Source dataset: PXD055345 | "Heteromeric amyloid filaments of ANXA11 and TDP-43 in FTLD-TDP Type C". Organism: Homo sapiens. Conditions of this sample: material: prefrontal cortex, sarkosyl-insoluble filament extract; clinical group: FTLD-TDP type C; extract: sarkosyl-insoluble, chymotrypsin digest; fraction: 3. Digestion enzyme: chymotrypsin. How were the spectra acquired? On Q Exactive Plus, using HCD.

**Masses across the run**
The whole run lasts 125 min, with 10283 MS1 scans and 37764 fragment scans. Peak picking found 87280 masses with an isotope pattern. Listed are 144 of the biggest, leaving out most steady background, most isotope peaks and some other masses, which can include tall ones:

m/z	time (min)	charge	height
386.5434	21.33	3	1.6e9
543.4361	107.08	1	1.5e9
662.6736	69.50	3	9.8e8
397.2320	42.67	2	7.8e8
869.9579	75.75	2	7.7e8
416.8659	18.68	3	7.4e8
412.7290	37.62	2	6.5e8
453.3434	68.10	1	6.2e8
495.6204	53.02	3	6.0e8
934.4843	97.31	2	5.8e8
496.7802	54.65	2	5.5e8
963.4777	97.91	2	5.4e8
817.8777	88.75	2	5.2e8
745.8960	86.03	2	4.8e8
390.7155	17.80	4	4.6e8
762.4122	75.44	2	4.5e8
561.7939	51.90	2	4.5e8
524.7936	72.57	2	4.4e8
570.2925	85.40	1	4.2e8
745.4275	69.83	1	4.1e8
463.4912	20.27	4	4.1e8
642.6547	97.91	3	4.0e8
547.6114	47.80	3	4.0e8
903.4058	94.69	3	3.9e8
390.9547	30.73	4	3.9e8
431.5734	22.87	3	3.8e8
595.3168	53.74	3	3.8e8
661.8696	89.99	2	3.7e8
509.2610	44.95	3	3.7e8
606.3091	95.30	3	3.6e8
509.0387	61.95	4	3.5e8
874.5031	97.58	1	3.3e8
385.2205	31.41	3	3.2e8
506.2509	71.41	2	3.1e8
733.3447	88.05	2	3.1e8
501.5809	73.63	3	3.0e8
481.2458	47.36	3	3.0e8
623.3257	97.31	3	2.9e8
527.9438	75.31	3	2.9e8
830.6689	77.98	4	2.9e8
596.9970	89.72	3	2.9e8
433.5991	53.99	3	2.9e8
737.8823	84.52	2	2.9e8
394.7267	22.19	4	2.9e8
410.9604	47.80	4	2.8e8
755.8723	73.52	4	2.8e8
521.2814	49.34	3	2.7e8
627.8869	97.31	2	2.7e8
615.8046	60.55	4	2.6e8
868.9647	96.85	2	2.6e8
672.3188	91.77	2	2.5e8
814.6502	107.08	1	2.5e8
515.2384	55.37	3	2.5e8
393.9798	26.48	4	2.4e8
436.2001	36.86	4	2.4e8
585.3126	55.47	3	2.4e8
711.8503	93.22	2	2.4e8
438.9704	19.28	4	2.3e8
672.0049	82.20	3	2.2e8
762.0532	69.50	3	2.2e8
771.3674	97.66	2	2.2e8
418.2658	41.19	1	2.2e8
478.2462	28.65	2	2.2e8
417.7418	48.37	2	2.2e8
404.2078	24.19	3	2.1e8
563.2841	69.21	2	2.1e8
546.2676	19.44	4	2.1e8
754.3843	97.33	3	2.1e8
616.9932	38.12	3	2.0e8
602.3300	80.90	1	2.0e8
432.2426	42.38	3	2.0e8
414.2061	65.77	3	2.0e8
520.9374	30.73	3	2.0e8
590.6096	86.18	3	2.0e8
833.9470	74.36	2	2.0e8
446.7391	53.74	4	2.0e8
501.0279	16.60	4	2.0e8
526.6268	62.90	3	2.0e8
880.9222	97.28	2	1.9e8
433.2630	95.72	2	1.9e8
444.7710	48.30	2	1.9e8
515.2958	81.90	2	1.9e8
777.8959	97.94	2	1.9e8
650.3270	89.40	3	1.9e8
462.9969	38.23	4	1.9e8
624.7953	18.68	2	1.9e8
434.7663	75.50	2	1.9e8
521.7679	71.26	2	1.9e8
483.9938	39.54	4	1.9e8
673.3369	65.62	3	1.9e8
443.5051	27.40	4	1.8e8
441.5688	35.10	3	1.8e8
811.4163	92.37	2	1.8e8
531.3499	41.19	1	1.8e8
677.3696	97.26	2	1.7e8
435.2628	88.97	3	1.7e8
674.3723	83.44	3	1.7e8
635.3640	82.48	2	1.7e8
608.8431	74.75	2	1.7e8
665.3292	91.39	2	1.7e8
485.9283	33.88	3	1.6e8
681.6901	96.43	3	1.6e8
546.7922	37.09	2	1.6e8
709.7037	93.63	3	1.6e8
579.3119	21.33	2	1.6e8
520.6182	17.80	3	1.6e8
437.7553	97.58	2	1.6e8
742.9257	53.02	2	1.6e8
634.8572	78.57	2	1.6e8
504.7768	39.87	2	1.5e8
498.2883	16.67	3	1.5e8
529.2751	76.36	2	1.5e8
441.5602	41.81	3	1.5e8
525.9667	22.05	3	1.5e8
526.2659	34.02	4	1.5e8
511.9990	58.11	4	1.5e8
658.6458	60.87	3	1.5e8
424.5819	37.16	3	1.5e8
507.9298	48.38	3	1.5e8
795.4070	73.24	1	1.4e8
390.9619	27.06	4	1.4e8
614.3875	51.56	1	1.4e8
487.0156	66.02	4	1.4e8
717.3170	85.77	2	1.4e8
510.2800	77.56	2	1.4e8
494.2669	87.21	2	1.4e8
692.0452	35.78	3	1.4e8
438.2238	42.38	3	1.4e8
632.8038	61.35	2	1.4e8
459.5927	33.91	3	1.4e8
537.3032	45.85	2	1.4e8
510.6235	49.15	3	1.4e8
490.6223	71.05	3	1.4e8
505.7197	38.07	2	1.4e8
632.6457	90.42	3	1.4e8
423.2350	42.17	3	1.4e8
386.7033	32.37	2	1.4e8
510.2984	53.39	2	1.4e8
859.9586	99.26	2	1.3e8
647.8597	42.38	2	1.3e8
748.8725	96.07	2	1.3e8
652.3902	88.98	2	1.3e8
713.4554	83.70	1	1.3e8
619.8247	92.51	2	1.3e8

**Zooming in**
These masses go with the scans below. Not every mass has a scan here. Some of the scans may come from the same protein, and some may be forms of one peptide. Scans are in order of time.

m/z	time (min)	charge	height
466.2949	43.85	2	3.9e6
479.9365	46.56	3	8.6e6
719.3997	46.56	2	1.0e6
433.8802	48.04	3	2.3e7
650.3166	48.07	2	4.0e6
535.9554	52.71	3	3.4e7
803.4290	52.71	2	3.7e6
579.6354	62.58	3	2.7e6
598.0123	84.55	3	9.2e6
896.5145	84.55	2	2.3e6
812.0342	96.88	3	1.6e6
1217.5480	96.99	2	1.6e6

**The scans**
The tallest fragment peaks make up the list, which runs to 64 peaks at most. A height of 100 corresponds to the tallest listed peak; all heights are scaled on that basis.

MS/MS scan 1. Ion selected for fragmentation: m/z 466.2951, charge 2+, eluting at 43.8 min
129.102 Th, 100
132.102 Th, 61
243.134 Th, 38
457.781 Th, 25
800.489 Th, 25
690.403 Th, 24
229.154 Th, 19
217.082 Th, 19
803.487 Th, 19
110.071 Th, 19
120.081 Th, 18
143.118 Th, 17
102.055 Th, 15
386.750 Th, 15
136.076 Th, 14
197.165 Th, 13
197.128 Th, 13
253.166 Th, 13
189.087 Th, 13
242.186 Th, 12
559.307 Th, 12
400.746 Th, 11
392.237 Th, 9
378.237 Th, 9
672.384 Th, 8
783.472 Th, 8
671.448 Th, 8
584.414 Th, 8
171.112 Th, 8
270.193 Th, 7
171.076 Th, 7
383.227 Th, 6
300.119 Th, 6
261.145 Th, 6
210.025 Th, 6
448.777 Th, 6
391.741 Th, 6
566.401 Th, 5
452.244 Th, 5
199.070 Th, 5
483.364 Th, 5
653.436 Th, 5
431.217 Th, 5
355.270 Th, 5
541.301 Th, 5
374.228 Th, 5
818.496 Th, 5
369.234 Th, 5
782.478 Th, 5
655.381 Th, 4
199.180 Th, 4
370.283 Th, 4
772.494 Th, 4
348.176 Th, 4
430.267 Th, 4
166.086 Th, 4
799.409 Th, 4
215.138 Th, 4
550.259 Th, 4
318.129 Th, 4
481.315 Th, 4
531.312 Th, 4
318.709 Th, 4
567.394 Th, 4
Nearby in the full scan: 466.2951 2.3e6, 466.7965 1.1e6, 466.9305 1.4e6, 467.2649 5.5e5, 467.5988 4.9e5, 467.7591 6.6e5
Best candidate: KIKITSEL
How sure: confident
Protein: Septin-6 (SEPTIN6, Q14141)
Peak identities: 132.102 (y1); 243.134 (y2-H2O); 457.781 (prec-NH3++); 800.489 (b7); 690.403 (y6); 217.082 (internal SE); 803.487 (y7); 102.055 (Imm-E); 197.128 (internal IT-H2O); 189.087 (internal TS); 242.186 (b2); 400.746 (b7++); 392.237 (b7-NH3++); 671.448 (b6); 584.414 (b5); 171.076 (internal TS-H2O); 300.119 (internal TSE-H2O); 261.145 (y2); 391.741 (b7-H2O++); 566.401 (b5-H2O); 199.070 (internal SE-H2O); 483.364 (b4); 653.436 (b6-H2O); 431.217 (y4-H2O); 355.270 (internal IKI); 782.478 (b7-H2O); 370.283 (b3); 772.494 (a7); 348.176 (y3); 430.267 (internal KITS); 215.138 (internal IT); 318.129 (internal TSE)

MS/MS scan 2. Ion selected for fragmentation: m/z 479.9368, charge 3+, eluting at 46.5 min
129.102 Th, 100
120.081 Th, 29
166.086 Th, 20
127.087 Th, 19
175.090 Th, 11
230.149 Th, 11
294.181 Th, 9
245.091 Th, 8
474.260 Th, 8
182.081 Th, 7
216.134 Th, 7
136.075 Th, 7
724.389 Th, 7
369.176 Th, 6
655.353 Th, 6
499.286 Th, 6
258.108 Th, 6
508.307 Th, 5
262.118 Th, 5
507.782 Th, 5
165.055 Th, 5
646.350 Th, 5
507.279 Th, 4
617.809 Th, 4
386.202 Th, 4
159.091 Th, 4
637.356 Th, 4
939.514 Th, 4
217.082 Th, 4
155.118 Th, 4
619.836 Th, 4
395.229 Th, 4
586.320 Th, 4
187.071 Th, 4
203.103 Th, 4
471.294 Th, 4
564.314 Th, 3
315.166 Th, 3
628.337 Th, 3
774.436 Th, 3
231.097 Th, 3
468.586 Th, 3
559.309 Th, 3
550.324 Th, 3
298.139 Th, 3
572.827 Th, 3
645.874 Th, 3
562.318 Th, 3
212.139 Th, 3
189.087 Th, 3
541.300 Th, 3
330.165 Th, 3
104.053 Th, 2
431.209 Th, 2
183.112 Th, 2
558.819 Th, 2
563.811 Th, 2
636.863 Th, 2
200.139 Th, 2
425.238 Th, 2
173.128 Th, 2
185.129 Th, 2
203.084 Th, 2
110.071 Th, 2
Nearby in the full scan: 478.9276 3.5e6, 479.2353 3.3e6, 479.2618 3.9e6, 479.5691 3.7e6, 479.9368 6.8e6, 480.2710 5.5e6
Best candidate: KADAISKSELTKF
How sure: confident
Protein: Septin-6 (SEPTIN6, Q14141)
Peak identities: 120.081 (Imm-F); 166.086 (y1); 294.181 (y2); 474.260 (prec-NH3+++); 724.389 (y6); 369.176 (b4-NH3); 655.353 (y12++); 499.286 (b5); 258.108 (internal ADA); 508.307 (y4); 646.350 (y12-H2O++); 386.202 (b4); 637.356 (y5); 939.514 (y8); 619.836 (y11++); 395.229 (y3); 586.320 (b6); 471.294 (a5); 315.166 (b3); 298.139 (b3-NH3); 562.318 (y10++); 330.165 (internal SEL); 183.112 (b2-NH3); 563.811 (b11-H2O++); 636.863 (b12++); 200.139 (b2)

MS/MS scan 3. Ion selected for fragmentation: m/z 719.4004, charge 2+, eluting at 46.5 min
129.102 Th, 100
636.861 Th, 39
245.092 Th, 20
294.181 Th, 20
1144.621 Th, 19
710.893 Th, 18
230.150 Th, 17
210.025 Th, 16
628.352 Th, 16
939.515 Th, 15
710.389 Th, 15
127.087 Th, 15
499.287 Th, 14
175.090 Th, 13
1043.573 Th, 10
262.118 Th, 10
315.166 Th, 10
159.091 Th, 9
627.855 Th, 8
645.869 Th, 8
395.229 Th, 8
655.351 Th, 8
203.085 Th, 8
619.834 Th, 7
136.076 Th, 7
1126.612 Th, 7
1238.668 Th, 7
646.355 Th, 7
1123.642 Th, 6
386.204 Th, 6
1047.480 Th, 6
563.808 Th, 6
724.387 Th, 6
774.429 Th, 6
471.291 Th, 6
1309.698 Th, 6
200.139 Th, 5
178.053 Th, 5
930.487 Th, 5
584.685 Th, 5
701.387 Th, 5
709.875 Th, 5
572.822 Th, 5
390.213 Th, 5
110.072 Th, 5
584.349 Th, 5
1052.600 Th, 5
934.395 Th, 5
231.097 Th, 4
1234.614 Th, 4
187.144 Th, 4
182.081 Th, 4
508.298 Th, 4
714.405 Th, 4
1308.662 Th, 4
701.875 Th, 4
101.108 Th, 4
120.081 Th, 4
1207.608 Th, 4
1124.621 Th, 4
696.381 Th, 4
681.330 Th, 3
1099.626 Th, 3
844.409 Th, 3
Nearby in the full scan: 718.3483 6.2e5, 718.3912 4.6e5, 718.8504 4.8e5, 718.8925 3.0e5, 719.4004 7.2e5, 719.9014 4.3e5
The same neutral mass as scan 2, at another charge and at about the same time. Recurring here: that scan's b5, b12++, y2, y3, y6, y8, y11++ and y12++.
Best candidate: KADAISKSELTKF
How sure: confident
Protein: Septin-6 (SEPTIN6, Q14141)
Peak identities: 636.861 (b12++); 294.181 (y2); 1144.621 (b11); 710.893 (prec-NH3++); 230.150 (internal TK); 628.352 (b12-NH3++); 939.515 (y8); 710.389 (prec-H2O++); 499.287 (b5); 1043.573 (b10); 315.166 (b3); 627.855 (b12-H2O++); 395.229 (y3); 655.351 (y12++); 619.834 (y11++); 1126.612 (b11-H2O); 1238.668 (y11); 1123.642 (y10); 386.204 (b4); 563.808 (b11-H2O++); 724.387 (y6); 471.291 (a5); 1309.698 (y12); 200.139 (b2); 930.487 (b9); 1052.600 (y9); 101.108 (a1); 120.081 (Imm-F)

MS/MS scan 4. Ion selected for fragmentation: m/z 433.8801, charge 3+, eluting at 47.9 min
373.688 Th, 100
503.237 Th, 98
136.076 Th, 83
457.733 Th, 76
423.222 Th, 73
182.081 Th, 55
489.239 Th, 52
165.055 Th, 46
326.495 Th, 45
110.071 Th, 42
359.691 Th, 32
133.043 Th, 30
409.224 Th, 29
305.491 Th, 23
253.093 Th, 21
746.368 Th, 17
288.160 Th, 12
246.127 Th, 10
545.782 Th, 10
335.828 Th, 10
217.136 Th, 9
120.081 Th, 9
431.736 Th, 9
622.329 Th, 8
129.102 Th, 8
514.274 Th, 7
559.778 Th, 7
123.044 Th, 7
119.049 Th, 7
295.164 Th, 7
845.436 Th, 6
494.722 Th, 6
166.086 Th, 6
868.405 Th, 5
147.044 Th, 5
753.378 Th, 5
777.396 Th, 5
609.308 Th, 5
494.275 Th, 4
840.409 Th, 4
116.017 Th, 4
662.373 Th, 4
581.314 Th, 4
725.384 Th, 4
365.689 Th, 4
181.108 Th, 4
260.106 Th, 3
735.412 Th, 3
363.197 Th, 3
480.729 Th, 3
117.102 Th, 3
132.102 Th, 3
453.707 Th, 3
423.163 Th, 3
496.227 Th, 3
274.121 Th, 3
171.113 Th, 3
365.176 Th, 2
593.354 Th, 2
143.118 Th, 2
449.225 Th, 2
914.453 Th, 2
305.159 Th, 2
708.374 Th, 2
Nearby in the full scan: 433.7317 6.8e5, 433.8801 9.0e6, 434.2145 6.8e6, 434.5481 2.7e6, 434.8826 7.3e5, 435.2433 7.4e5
Best candidate: HDSRIHVC[+57.0215]LY
How sure: confident
Protein: Septin-6 (SEPTIN6, Q14141) (or a close relative)
Peak identities: 373.688 (b6++); 503.237 (b8++); 136.076 (Imm-Y); 423.222 (b7++); 182.081 (y1); 110.071 (Imm-H); 133.043 (Imm-C(cam)); 253.093 (b2); 746.368 (b6); 246.127 (internal C[+57.0215]L-CO); 559.778 (b9++); 295.164 (y2); 845.436 (b7); 494.722 (b8-NH3++); 609.308 (b5); 581.314 (a5); 260.106 (internal VC[+57.0215]); 496.227 (b4); 274.121 (internal C[+57.0215]L); 365.176 (b6-NH3++); 305.159 (b5++)

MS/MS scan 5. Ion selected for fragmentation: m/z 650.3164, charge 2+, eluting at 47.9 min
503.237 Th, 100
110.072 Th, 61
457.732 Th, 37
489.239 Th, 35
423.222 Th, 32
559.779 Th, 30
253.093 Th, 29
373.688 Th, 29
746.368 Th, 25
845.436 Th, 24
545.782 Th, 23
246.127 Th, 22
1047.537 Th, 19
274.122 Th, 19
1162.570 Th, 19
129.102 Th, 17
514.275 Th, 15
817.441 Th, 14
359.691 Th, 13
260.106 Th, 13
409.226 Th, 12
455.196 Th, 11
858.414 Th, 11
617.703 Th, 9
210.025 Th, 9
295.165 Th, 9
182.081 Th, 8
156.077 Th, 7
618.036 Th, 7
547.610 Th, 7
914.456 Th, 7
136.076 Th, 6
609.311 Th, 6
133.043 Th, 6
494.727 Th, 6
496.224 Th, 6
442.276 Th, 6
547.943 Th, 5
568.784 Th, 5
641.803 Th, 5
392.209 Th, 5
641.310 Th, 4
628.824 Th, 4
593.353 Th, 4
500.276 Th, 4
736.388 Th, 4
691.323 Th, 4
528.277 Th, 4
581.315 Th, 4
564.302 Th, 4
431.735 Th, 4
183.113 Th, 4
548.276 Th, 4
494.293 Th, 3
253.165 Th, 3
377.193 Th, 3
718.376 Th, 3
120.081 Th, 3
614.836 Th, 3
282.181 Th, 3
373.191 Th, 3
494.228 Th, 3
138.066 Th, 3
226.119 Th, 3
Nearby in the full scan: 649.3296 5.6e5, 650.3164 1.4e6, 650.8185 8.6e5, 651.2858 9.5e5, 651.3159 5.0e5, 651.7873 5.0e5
Same neutral mass as scan 4, in a different charge state and at about the same time. Shared peaks include that scan's b6, b6++, b7, b7++, b8++, b9++, y1 and y2.
Best candidate: HDSRIHVC[+57.0215]LY
How sure: confident
Protein: Septin-6 (SEPTIN6, Q14141) (or a close relative)
Peak identities: 503.237 (b8++); 110.072 (Imm-H); 423.222 (b7++); 559.779 (b9++); 253.093 (b2); 373.688 (b6++); 746.368 (b6); 845.436 (b7); 246.127 (internal C[+57.0215]L-CO); 1047.537 (y8); 274.122 (internal C[+57.0215]L); 1162.570 (y9); 817.441 (a7); 260.106 (internal VC[+57.0215]); 455.196 (y3); 295.165 (y2); 182.081 (y1); 136.076 (Imm-Y); 609.311 (b5); 133.043 (Imm-C(cam)); 494.727 (b8-NH3++); 496.224 (b4); 641.803 (prec-NH3++); 641.310 (prec-H2O++); 691.323 (y5); 581.315 (a5); 718.376 (a6); 373.191 (internal VC[+57.0215]L); 494.228 (b8-H2O++)

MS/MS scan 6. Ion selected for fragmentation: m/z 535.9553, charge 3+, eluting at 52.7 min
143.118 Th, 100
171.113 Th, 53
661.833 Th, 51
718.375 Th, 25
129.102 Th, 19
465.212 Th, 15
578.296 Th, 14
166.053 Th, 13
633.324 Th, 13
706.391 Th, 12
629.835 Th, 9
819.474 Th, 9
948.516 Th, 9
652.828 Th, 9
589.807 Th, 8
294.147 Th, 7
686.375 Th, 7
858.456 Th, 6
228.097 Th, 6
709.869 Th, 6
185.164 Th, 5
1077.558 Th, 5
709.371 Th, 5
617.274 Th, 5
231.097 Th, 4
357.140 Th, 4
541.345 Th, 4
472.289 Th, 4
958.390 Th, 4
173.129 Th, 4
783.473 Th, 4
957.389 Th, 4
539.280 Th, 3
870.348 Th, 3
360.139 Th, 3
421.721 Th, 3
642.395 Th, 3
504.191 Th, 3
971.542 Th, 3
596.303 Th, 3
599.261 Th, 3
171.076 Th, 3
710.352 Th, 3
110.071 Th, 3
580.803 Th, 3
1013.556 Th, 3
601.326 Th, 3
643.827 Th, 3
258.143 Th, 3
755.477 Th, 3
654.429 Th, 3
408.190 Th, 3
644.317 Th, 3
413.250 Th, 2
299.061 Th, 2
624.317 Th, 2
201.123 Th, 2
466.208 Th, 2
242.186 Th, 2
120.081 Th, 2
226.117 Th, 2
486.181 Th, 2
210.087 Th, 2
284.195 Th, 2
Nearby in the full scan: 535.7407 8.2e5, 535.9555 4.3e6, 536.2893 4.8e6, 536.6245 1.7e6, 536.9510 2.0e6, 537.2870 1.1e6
Best candidate: AVIGSTEELKIGNKM[+15.9949]
How sure: confident
Protein: Septin-6 (SEPTIN6, Q14141)
Peak identities: 143.118 (a2); 171.113 (b2); 661.833 (y12++); 718.375 (y13++); 465.212 (y4); 578.296 (y5); 166.053 (y1); 633.324 (y11++); 706.391 (y6); 629.835 (y12-CH4SO++); 819.474 (y7); 948.516 (y8); 652.828 (y12-H2O++); 589.807 (y10++); 294.147 (y2); 686.375 (y13-CH4SO++); 709.869 (y13-NH3++); 1077.558 (y9); 709.371 (y13-H2O++); 231.097 (internal TE); 539.280 (y9++); 360.139 (internal TEE); 642.395 (y6-CH4SO); 580.803 (y10-H2O++); 1013.556 (y9-CH4SO); 601.326 (y11-CH4SO++); 258.143 (internal IGS); 755.477 (y7-CH4SO); 408.190 (y3); 413.250 (internal KIGN); 624.317 (y11-H2O++); 242.186 (internal LK); 284.195 (b3)

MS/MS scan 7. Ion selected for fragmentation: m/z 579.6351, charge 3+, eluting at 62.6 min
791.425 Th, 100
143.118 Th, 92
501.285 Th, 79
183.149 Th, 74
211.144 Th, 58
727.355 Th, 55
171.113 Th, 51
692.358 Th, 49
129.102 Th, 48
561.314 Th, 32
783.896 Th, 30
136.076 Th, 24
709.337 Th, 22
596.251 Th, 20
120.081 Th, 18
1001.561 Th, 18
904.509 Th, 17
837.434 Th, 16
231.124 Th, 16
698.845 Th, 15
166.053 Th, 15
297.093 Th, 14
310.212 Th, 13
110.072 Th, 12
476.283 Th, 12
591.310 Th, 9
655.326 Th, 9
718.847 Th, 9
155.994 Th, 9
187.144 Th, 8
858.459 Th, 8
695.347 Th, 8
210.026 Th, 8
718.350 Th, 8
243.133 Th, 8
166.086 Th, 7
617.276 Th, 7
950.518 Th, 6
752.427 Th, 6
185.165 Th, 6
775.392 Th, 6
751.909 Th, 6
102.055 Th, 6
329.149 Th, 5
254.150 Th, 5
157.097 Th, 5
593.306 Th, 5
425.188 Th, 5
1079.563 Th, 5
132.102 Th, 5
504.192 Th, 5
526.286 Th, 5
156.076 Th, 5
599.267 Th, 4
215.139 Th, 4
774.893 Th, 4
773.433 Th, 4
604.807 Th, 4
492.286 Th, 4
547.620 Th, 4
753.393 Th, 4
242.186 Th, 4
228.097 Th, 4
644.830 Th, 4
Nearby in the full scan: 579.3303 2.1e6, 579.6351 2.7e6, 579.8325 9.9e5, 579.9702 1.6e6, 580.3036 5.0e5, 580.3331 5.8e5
Compared with scan 6, this peptide measures about 131.04 Da heavier. The peaks in common include that scan's b2 and y1. Moved by the same mass: that scan's y2 to 425.188 (y3 here), y4 to 596.251 (y5 here), y5 to 709.337 (y6 here), y6 to 837.434 (y7 here), y7 to 950.518 (y8 here).
Best candidate: AVIGSTEELKIGNKMM[+15.9949]
How sure: probable
Also possible: AVIGSTEELKIGNKM[+15.9949]M (unlikely)
Protein: Septin-6 (SEPTIN6, Q14141)
Peak identities for the leading candidate: 143.118 (a2); 727.355 (y13++); 171.113 (b2); 783.896 (y14++); 709.337 (y6); 596.251 (y5); 837.434 (y7); 698.845 (y12++); 166.053 (y1); 297.093 (y2); 655.326 (y11++); 718.847 (y13-NH3++); 718.350 (y13-H2O++); 950.518 (y8); 775.392 (y14-H2O++ iso1); 102.055 (Imm-E); 425.188 (y3); 1079.563 (y9); 774.893 (y14-H2O++); 773.433 (y7-CH4SO); 604.807 (y10++)

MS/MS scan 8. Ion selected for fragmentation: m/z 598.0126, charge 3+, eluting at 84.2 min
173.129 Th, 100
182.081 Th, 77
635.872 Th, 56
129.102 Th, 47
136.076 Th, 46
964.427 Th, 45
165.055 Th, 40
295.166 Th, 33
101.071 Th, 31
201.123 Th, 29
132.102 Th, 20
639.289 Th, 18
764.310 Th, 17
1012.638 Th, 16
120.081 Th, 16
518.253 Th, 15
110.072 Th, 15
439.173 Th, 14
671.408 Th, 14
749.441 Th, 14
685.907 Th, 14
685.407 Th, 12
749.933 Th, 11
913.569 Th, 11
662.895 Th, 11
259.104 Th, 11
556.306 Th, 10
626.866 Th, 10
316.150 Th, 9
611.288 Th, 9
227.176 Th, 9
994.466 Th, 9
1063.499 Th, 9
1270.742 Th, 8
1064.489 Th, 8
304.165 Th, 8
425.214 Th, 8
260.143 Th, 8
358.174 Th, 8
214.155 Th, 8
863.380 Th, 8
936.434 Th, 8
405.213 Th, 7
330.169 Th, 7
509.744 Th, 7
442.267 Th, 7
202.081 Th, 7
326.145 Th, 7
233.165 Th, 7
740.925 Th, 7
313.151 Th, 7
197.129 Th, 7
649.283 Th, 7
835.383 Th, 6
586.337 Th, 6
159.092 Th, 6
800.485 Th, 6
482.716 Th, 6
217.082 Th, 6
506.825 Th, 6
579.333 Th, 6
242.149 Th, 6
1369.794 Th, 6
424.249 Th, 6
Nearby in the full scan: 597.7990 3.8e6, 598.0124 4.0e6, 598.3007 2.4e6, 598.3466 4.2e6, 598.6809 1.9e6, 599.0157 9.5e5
Best candidate: KIKITSELVSNGVQIY
How sure: probable
Protein: Septin-6 (SEPTIN6, Q14141)
Peak identities: 182.081 (y1); 635.872 (b12++); 136.076 (Imm-Y); 295.166 (y2); 101.071 (Imm-Q); 1012.638 (b9); 749.441 (b14++); 685.907 (b13++ iso1); 685.407 (b13++); 913.569 (b8); 259.104 (internal SNG); 626.866 (b12-H2O++); 1270.742 (b12); 358.174 (internal VSNG); 405.213 (y3-H2O); 330.169 (internal SEL); 740.925 (b14-NH3++); 800.485 (b7); 506.825 (b9++); 1369.794 (b13)

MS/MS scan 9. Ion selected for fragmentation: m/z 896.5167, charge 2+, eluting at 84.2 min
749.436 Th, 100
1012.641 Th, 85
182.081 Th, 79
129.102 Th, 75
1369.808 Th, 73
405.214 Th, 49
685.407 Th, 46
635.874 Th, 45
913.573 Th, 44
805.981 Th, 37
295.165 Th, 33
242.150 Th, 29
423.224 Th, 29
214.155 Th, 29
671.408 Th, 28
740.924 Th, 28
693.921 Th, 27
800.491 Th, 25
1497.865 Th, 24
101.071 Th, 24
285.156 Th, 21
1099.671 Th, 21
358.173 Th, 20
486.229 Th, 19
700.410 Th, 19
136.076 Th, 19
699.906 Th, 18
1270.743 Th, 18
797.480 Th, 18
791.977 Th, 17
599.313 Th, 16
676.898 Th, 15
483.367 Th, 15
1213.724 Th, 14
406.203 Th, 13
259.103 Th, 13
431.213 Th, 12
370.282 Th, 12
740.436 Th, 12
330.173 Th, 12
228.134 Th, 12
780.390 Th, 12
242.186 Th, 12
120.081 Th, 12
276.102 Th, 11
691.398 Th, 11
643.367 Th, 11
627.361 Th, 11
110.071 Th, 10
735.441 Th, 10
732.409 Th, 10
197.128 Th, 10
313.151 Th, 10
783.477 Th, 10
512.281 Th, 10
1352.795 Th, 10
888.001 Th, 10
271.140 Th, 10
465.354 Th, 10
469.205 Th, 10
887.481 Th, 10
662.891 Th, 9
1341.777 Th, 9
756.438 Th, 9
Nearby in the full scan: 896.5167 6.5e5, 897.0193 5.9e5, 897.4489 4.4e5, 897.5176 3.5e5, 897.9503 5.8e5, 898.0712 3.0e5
Same neutral mass as scan 8, at another charge and at about the same time. Recurring here: scan 8's b9, b12, b12++, b13, b13++, b14++, y1 and y2.
Best candidate: KIKITSELVSNGVQIY
How sure: confident
Protein: Septin-6 (SEPTIN6, Q14141)
Peak identities: 749.436 (b14++); 1012.641 (b9); 182.081 (y1); 1369.808 (b13); 405.214 (y3-H2O); 685.407 (b13++); 635.874 (b12++); 913.573 (b8); 805.981 (b15++); 295.165 (y2); 242.150 (internal QI); 423.224 (y3); 214.155 (internal QI-CO); 740.924 (b14-NH3++); 800.491 (b7); 1497.865 (b14); 101.071 (Imm-Q); 285.156 (internal GVQ); 1099.671 (b10); 358.173 (internal VSNG); 136.076 (Imm-Y); 1270.743 (b12); 676.898 (b13-NH3++); 483.367 (b4); 1213.724 (b11); 259.103 (internal SNG); 431.213 (internal ITSE); 370.282 (b3); 740.436 (b14-H2O++); 228.134 (internal VQ); 780.390 (y7); 242.186 (b2); 627.361 (b12-NH3++); 888.001 (prec-NH3++); 271.140 (internal NGV); 465.354 (b4-H2O)

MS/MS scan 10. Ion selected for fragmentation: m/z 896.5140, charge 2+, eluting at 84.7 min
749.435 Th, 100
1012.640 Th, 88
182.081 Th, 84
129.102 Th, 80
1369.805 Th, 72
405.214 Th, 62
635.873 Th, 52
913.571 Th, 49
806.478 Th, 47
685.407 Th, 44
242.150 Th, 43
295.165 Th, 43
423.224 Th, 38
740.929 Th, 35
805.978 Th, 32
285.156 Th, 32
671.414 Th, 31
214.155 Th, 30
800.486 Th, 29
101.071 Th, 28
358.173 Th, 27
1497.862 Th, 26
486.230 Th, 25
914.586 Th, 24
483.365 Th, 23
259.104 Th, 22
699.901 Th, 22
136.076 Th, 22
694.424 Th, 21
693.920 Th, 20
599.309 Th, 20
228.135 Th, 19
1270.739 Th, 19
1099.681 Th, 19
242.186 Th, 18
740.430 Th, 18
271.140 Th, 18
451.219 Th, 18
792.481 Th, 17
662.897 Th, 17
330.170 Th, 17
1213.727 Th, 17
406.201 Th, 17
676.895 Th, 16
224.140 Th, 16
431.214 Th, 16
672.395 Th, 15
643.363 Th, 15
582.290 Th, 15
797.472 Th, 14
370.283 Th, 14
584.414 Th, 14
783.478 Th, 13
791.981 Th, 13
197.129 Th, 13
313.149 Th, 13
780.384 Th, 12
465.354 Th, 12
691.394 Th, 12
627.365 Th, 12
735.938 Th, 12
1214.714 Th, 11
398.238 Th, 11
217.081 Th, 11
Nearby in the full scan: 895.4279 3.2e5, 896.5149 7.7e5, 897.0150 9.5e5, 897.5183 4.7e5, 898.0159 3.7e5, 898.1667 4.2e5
The same neutral mass as scan 8, in a different charge state. Shared peaks include that scan's b9, b12, b12++, b13, b13++, b14++, y1 and y2.
Best candidate: KIKITSELVSNGVQIY
How sure: confident
Protein: Septin-6 (SEPTIN6, Q14141)
Peak identities: 749.435 (b14++); 1012.640 (b9); 182.081 (y1); 1369.805 (b13); 405.214 (y3-H2O); 635.873 (b12++); 913.571 (b8); 806.478 (b15++ iso1); 685.407 (b13++); 242.150 (internal QI); 295.165 (y2); 423.224 (y3); 740.929 (b14-NH3++); 805.978 (b15++); 285.156 (internal GVQ); 214.155 (internal QI-CO); 800.486 (b7); 101.071 (Imm-Q); 358.173 (internal VSNG); 1497.862 (b14); 483.365 (b4); 259.104 (internal SNG); 136.076 (Imm-Y); 228.135 (internal VQ); 1270.739 (b12); 1099.681 (b10); 242.186 (b2); 740.430 (b14-H2O++); 271.140 (internal NGV); 406.201 (y3-NH3); 676.895 (b13-NH3++); 431.214 (internal ITSE); 370.283 (b3); 584.414 (b5); 780.384 (y7); 465.354 (b4-H2O); 398.238 (internal GVQI); 217.081 (internal SE)

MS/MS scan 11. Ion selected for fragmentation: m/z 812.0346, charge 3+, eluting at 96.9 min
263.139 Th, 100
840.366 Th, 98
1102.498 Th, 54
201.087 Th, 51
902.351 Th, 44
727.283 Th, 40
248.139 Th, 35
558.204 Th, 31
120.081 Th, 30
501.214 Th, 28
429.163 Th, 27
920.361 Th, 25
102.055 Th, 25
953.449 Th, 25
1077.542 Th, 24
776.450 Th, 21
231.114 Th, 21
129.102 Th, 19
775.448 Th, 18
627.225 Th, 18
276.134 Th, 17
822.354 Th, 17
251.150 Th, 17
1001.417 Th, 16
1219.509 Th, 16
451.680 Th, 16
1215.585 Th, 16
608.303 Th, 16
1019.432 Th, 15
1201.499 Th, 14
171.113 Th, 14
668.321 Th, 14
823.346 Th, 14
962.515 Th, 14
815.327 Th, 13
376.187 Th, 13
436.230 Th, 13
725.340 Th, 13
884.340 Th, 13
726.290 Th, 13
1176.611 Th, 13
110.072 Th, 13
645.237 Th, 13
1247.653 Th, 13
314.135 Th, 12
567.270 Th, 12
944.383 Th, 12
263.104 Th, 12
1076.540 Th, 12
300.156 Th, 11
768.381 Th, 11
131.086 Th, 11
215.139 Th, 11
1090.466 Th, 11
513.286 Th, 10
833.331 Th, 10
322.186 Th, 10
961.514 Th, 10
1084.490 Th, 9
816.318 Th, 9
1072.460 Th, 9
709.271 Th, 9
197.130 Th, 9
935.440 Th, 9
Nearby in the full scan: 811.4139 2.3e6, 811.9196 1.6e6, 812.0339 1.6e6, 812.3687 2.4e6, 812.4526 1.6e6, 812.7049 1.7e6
Best candidate: QFPTDDESVAEIN[+0.9840]GTMNAHLPF
How sure: probable
Protein: Septin-6 (SEPTIN6, Q14141)
Peak identities: 263.139 (y2); 1102.498 (y10); 902.351 (b8-H2O); 248.139 (a2); 558.204 (internal PTDDE); 120.081 (Imm-F); 429.163 (internal PTDD); 920.361 (b8); 102.055 (Imm-E); 276.134 (b2); 1001.417 (b9-H2O); 1219.509 (b11); 1215.585 (y11); 1019.432 (b9); 1201.499 (b11-H2O); 815.327 (b7-H2O); 436.230 (internal NAHL); 110.072 (Imm-H); 645.237 (internal PTDDES); 314.135 (internal PTD); 300.156 (internal VAE); 1090.466 (b10); 513.286 (y4); 833.331 (b7); 322.186 (internal AHL); 1084.490 (y10-H2O); 1072.460 (b10-H2O)

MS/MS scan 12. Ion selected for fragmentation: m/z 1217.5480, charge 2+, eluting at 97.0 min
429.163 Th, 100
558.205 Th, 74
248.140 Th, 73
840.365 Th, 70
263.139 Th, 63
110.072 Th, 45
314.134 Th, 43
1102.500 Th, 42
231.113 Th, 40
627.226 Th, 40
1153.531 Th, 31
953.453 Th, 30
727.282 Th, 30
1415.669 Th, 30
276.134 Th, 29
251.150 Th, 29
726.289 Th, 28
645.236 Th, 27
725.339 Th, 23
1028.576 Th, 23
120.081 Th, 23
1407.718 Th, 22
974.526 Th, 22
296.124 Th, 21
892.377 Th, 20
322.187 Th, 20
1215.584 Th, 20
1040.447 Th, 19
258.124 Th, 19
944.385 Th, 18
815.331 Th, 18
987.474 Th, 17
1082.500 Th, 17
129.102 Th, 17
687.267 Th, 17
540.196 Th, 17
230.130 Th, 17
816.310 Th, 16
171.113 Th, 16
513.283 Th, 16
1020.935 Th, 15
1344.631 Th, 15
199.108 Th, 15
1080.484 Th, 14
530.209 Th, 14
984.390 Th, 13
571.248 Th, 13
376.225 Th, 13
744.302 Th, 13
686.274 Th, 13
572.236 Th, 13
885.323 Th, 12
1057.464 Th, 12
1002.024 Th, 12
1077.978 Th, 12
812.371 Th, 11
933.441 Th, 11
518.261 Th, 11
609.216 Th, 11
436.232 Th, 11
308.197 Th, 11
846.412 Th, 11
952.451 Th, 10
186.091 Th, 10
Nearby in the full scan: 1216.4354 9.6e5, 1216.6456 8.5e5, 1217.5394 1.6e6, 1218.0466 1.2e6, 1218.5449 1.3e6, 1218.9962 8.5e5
The same neutral mass as scan 11, at another charge and at about the same time. The peaks in common include that scan's b2, y2, y4, y10 and y11.
Best candidate: QFPTDDESVAEIN[+0.9840]GTMNAHLPF
How sure: probable
Protein: Septin-6 (SEPTIN6, Q14141)
Peak identities: 429.163 (internal PTDD); 558.205 (internal PTDDE); 248.140 (a2); 263.139 (y2); 110.072 (Imm-H); 314.134 (internal PTD); 1102.500 (y10); 1153.531 (y21++); 1415.669 (y13); 276.134 (b2); 645.236 (internal PTDDES); 120.081 (Imm-F); 296.124 (internal PTD-H2O); 322.187 (internal AHL); 1215.584 (y11); 258.124 (b2-H2O); 815.331 (b7-H2O); 987.474 (y9); 687.267 (b6-NH3); 816.310 (b7-NH3); 513.283 (y4); 1020.935 (b19-H2O++); 1344.631 (y12); 571.248 (b5-H2O); 376.225 (y3); 686.274 (b6-H2O); 572.236 (b5-NH3); 1077.978 (b20-NH3++); 812.371 (y7-NH3); 436.232 (internal NAHL)

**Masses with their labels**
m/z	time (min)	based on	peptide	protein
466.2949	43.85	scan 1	KIKITSEL	SEPTIN6
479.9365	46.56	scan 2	KADAISKSELTKF	SEPTIN6
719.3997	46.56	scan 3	KADAISKSELTKF	SEPTIN6
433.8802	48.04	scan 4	HDSRIHVC[+57.0215]LY	SEPTIN6 (or a close relative)
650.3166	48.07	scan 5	HDSRIHVC[+57.0215]LY	SEPTIN6 (or a close relative)
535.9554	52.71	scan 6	AVIGSTEELKIGNKM[+15.9949]	SEPTIN6
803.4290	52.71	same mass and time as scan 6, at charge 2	AVIGSTEELKIGNKM[+15.9949]	SEPTIN6
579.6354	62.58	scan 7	AVIGSTEELKIGNKMM[+15.9949] (site uncertain)	SEPTIN6
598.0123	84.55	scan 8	KIKITSELVSNGVQIY	SEPTIN6
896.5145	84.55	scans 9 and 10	KIKITSELVSNGVQIY	SEPTIN6
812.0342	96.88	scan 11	QFPTDDESVAEIN[+0.9840]GTMNAHLPF	SEPTIN6
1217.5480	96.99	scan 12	QFPTDDESVAEIN[+0.9840]GTMNAHLPF	SEPTIN6

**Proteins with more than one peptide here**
- Scans 1, 2, 3, 4, 5, 6, 7, 8, 9, 10, 11 and 12: 7 peptides of Septin-6 (SEPTIN6, Q14141). These scans cover residues 144-153 and 185-251 of its 434 residues. 1 of the peptides could also come from a close relative.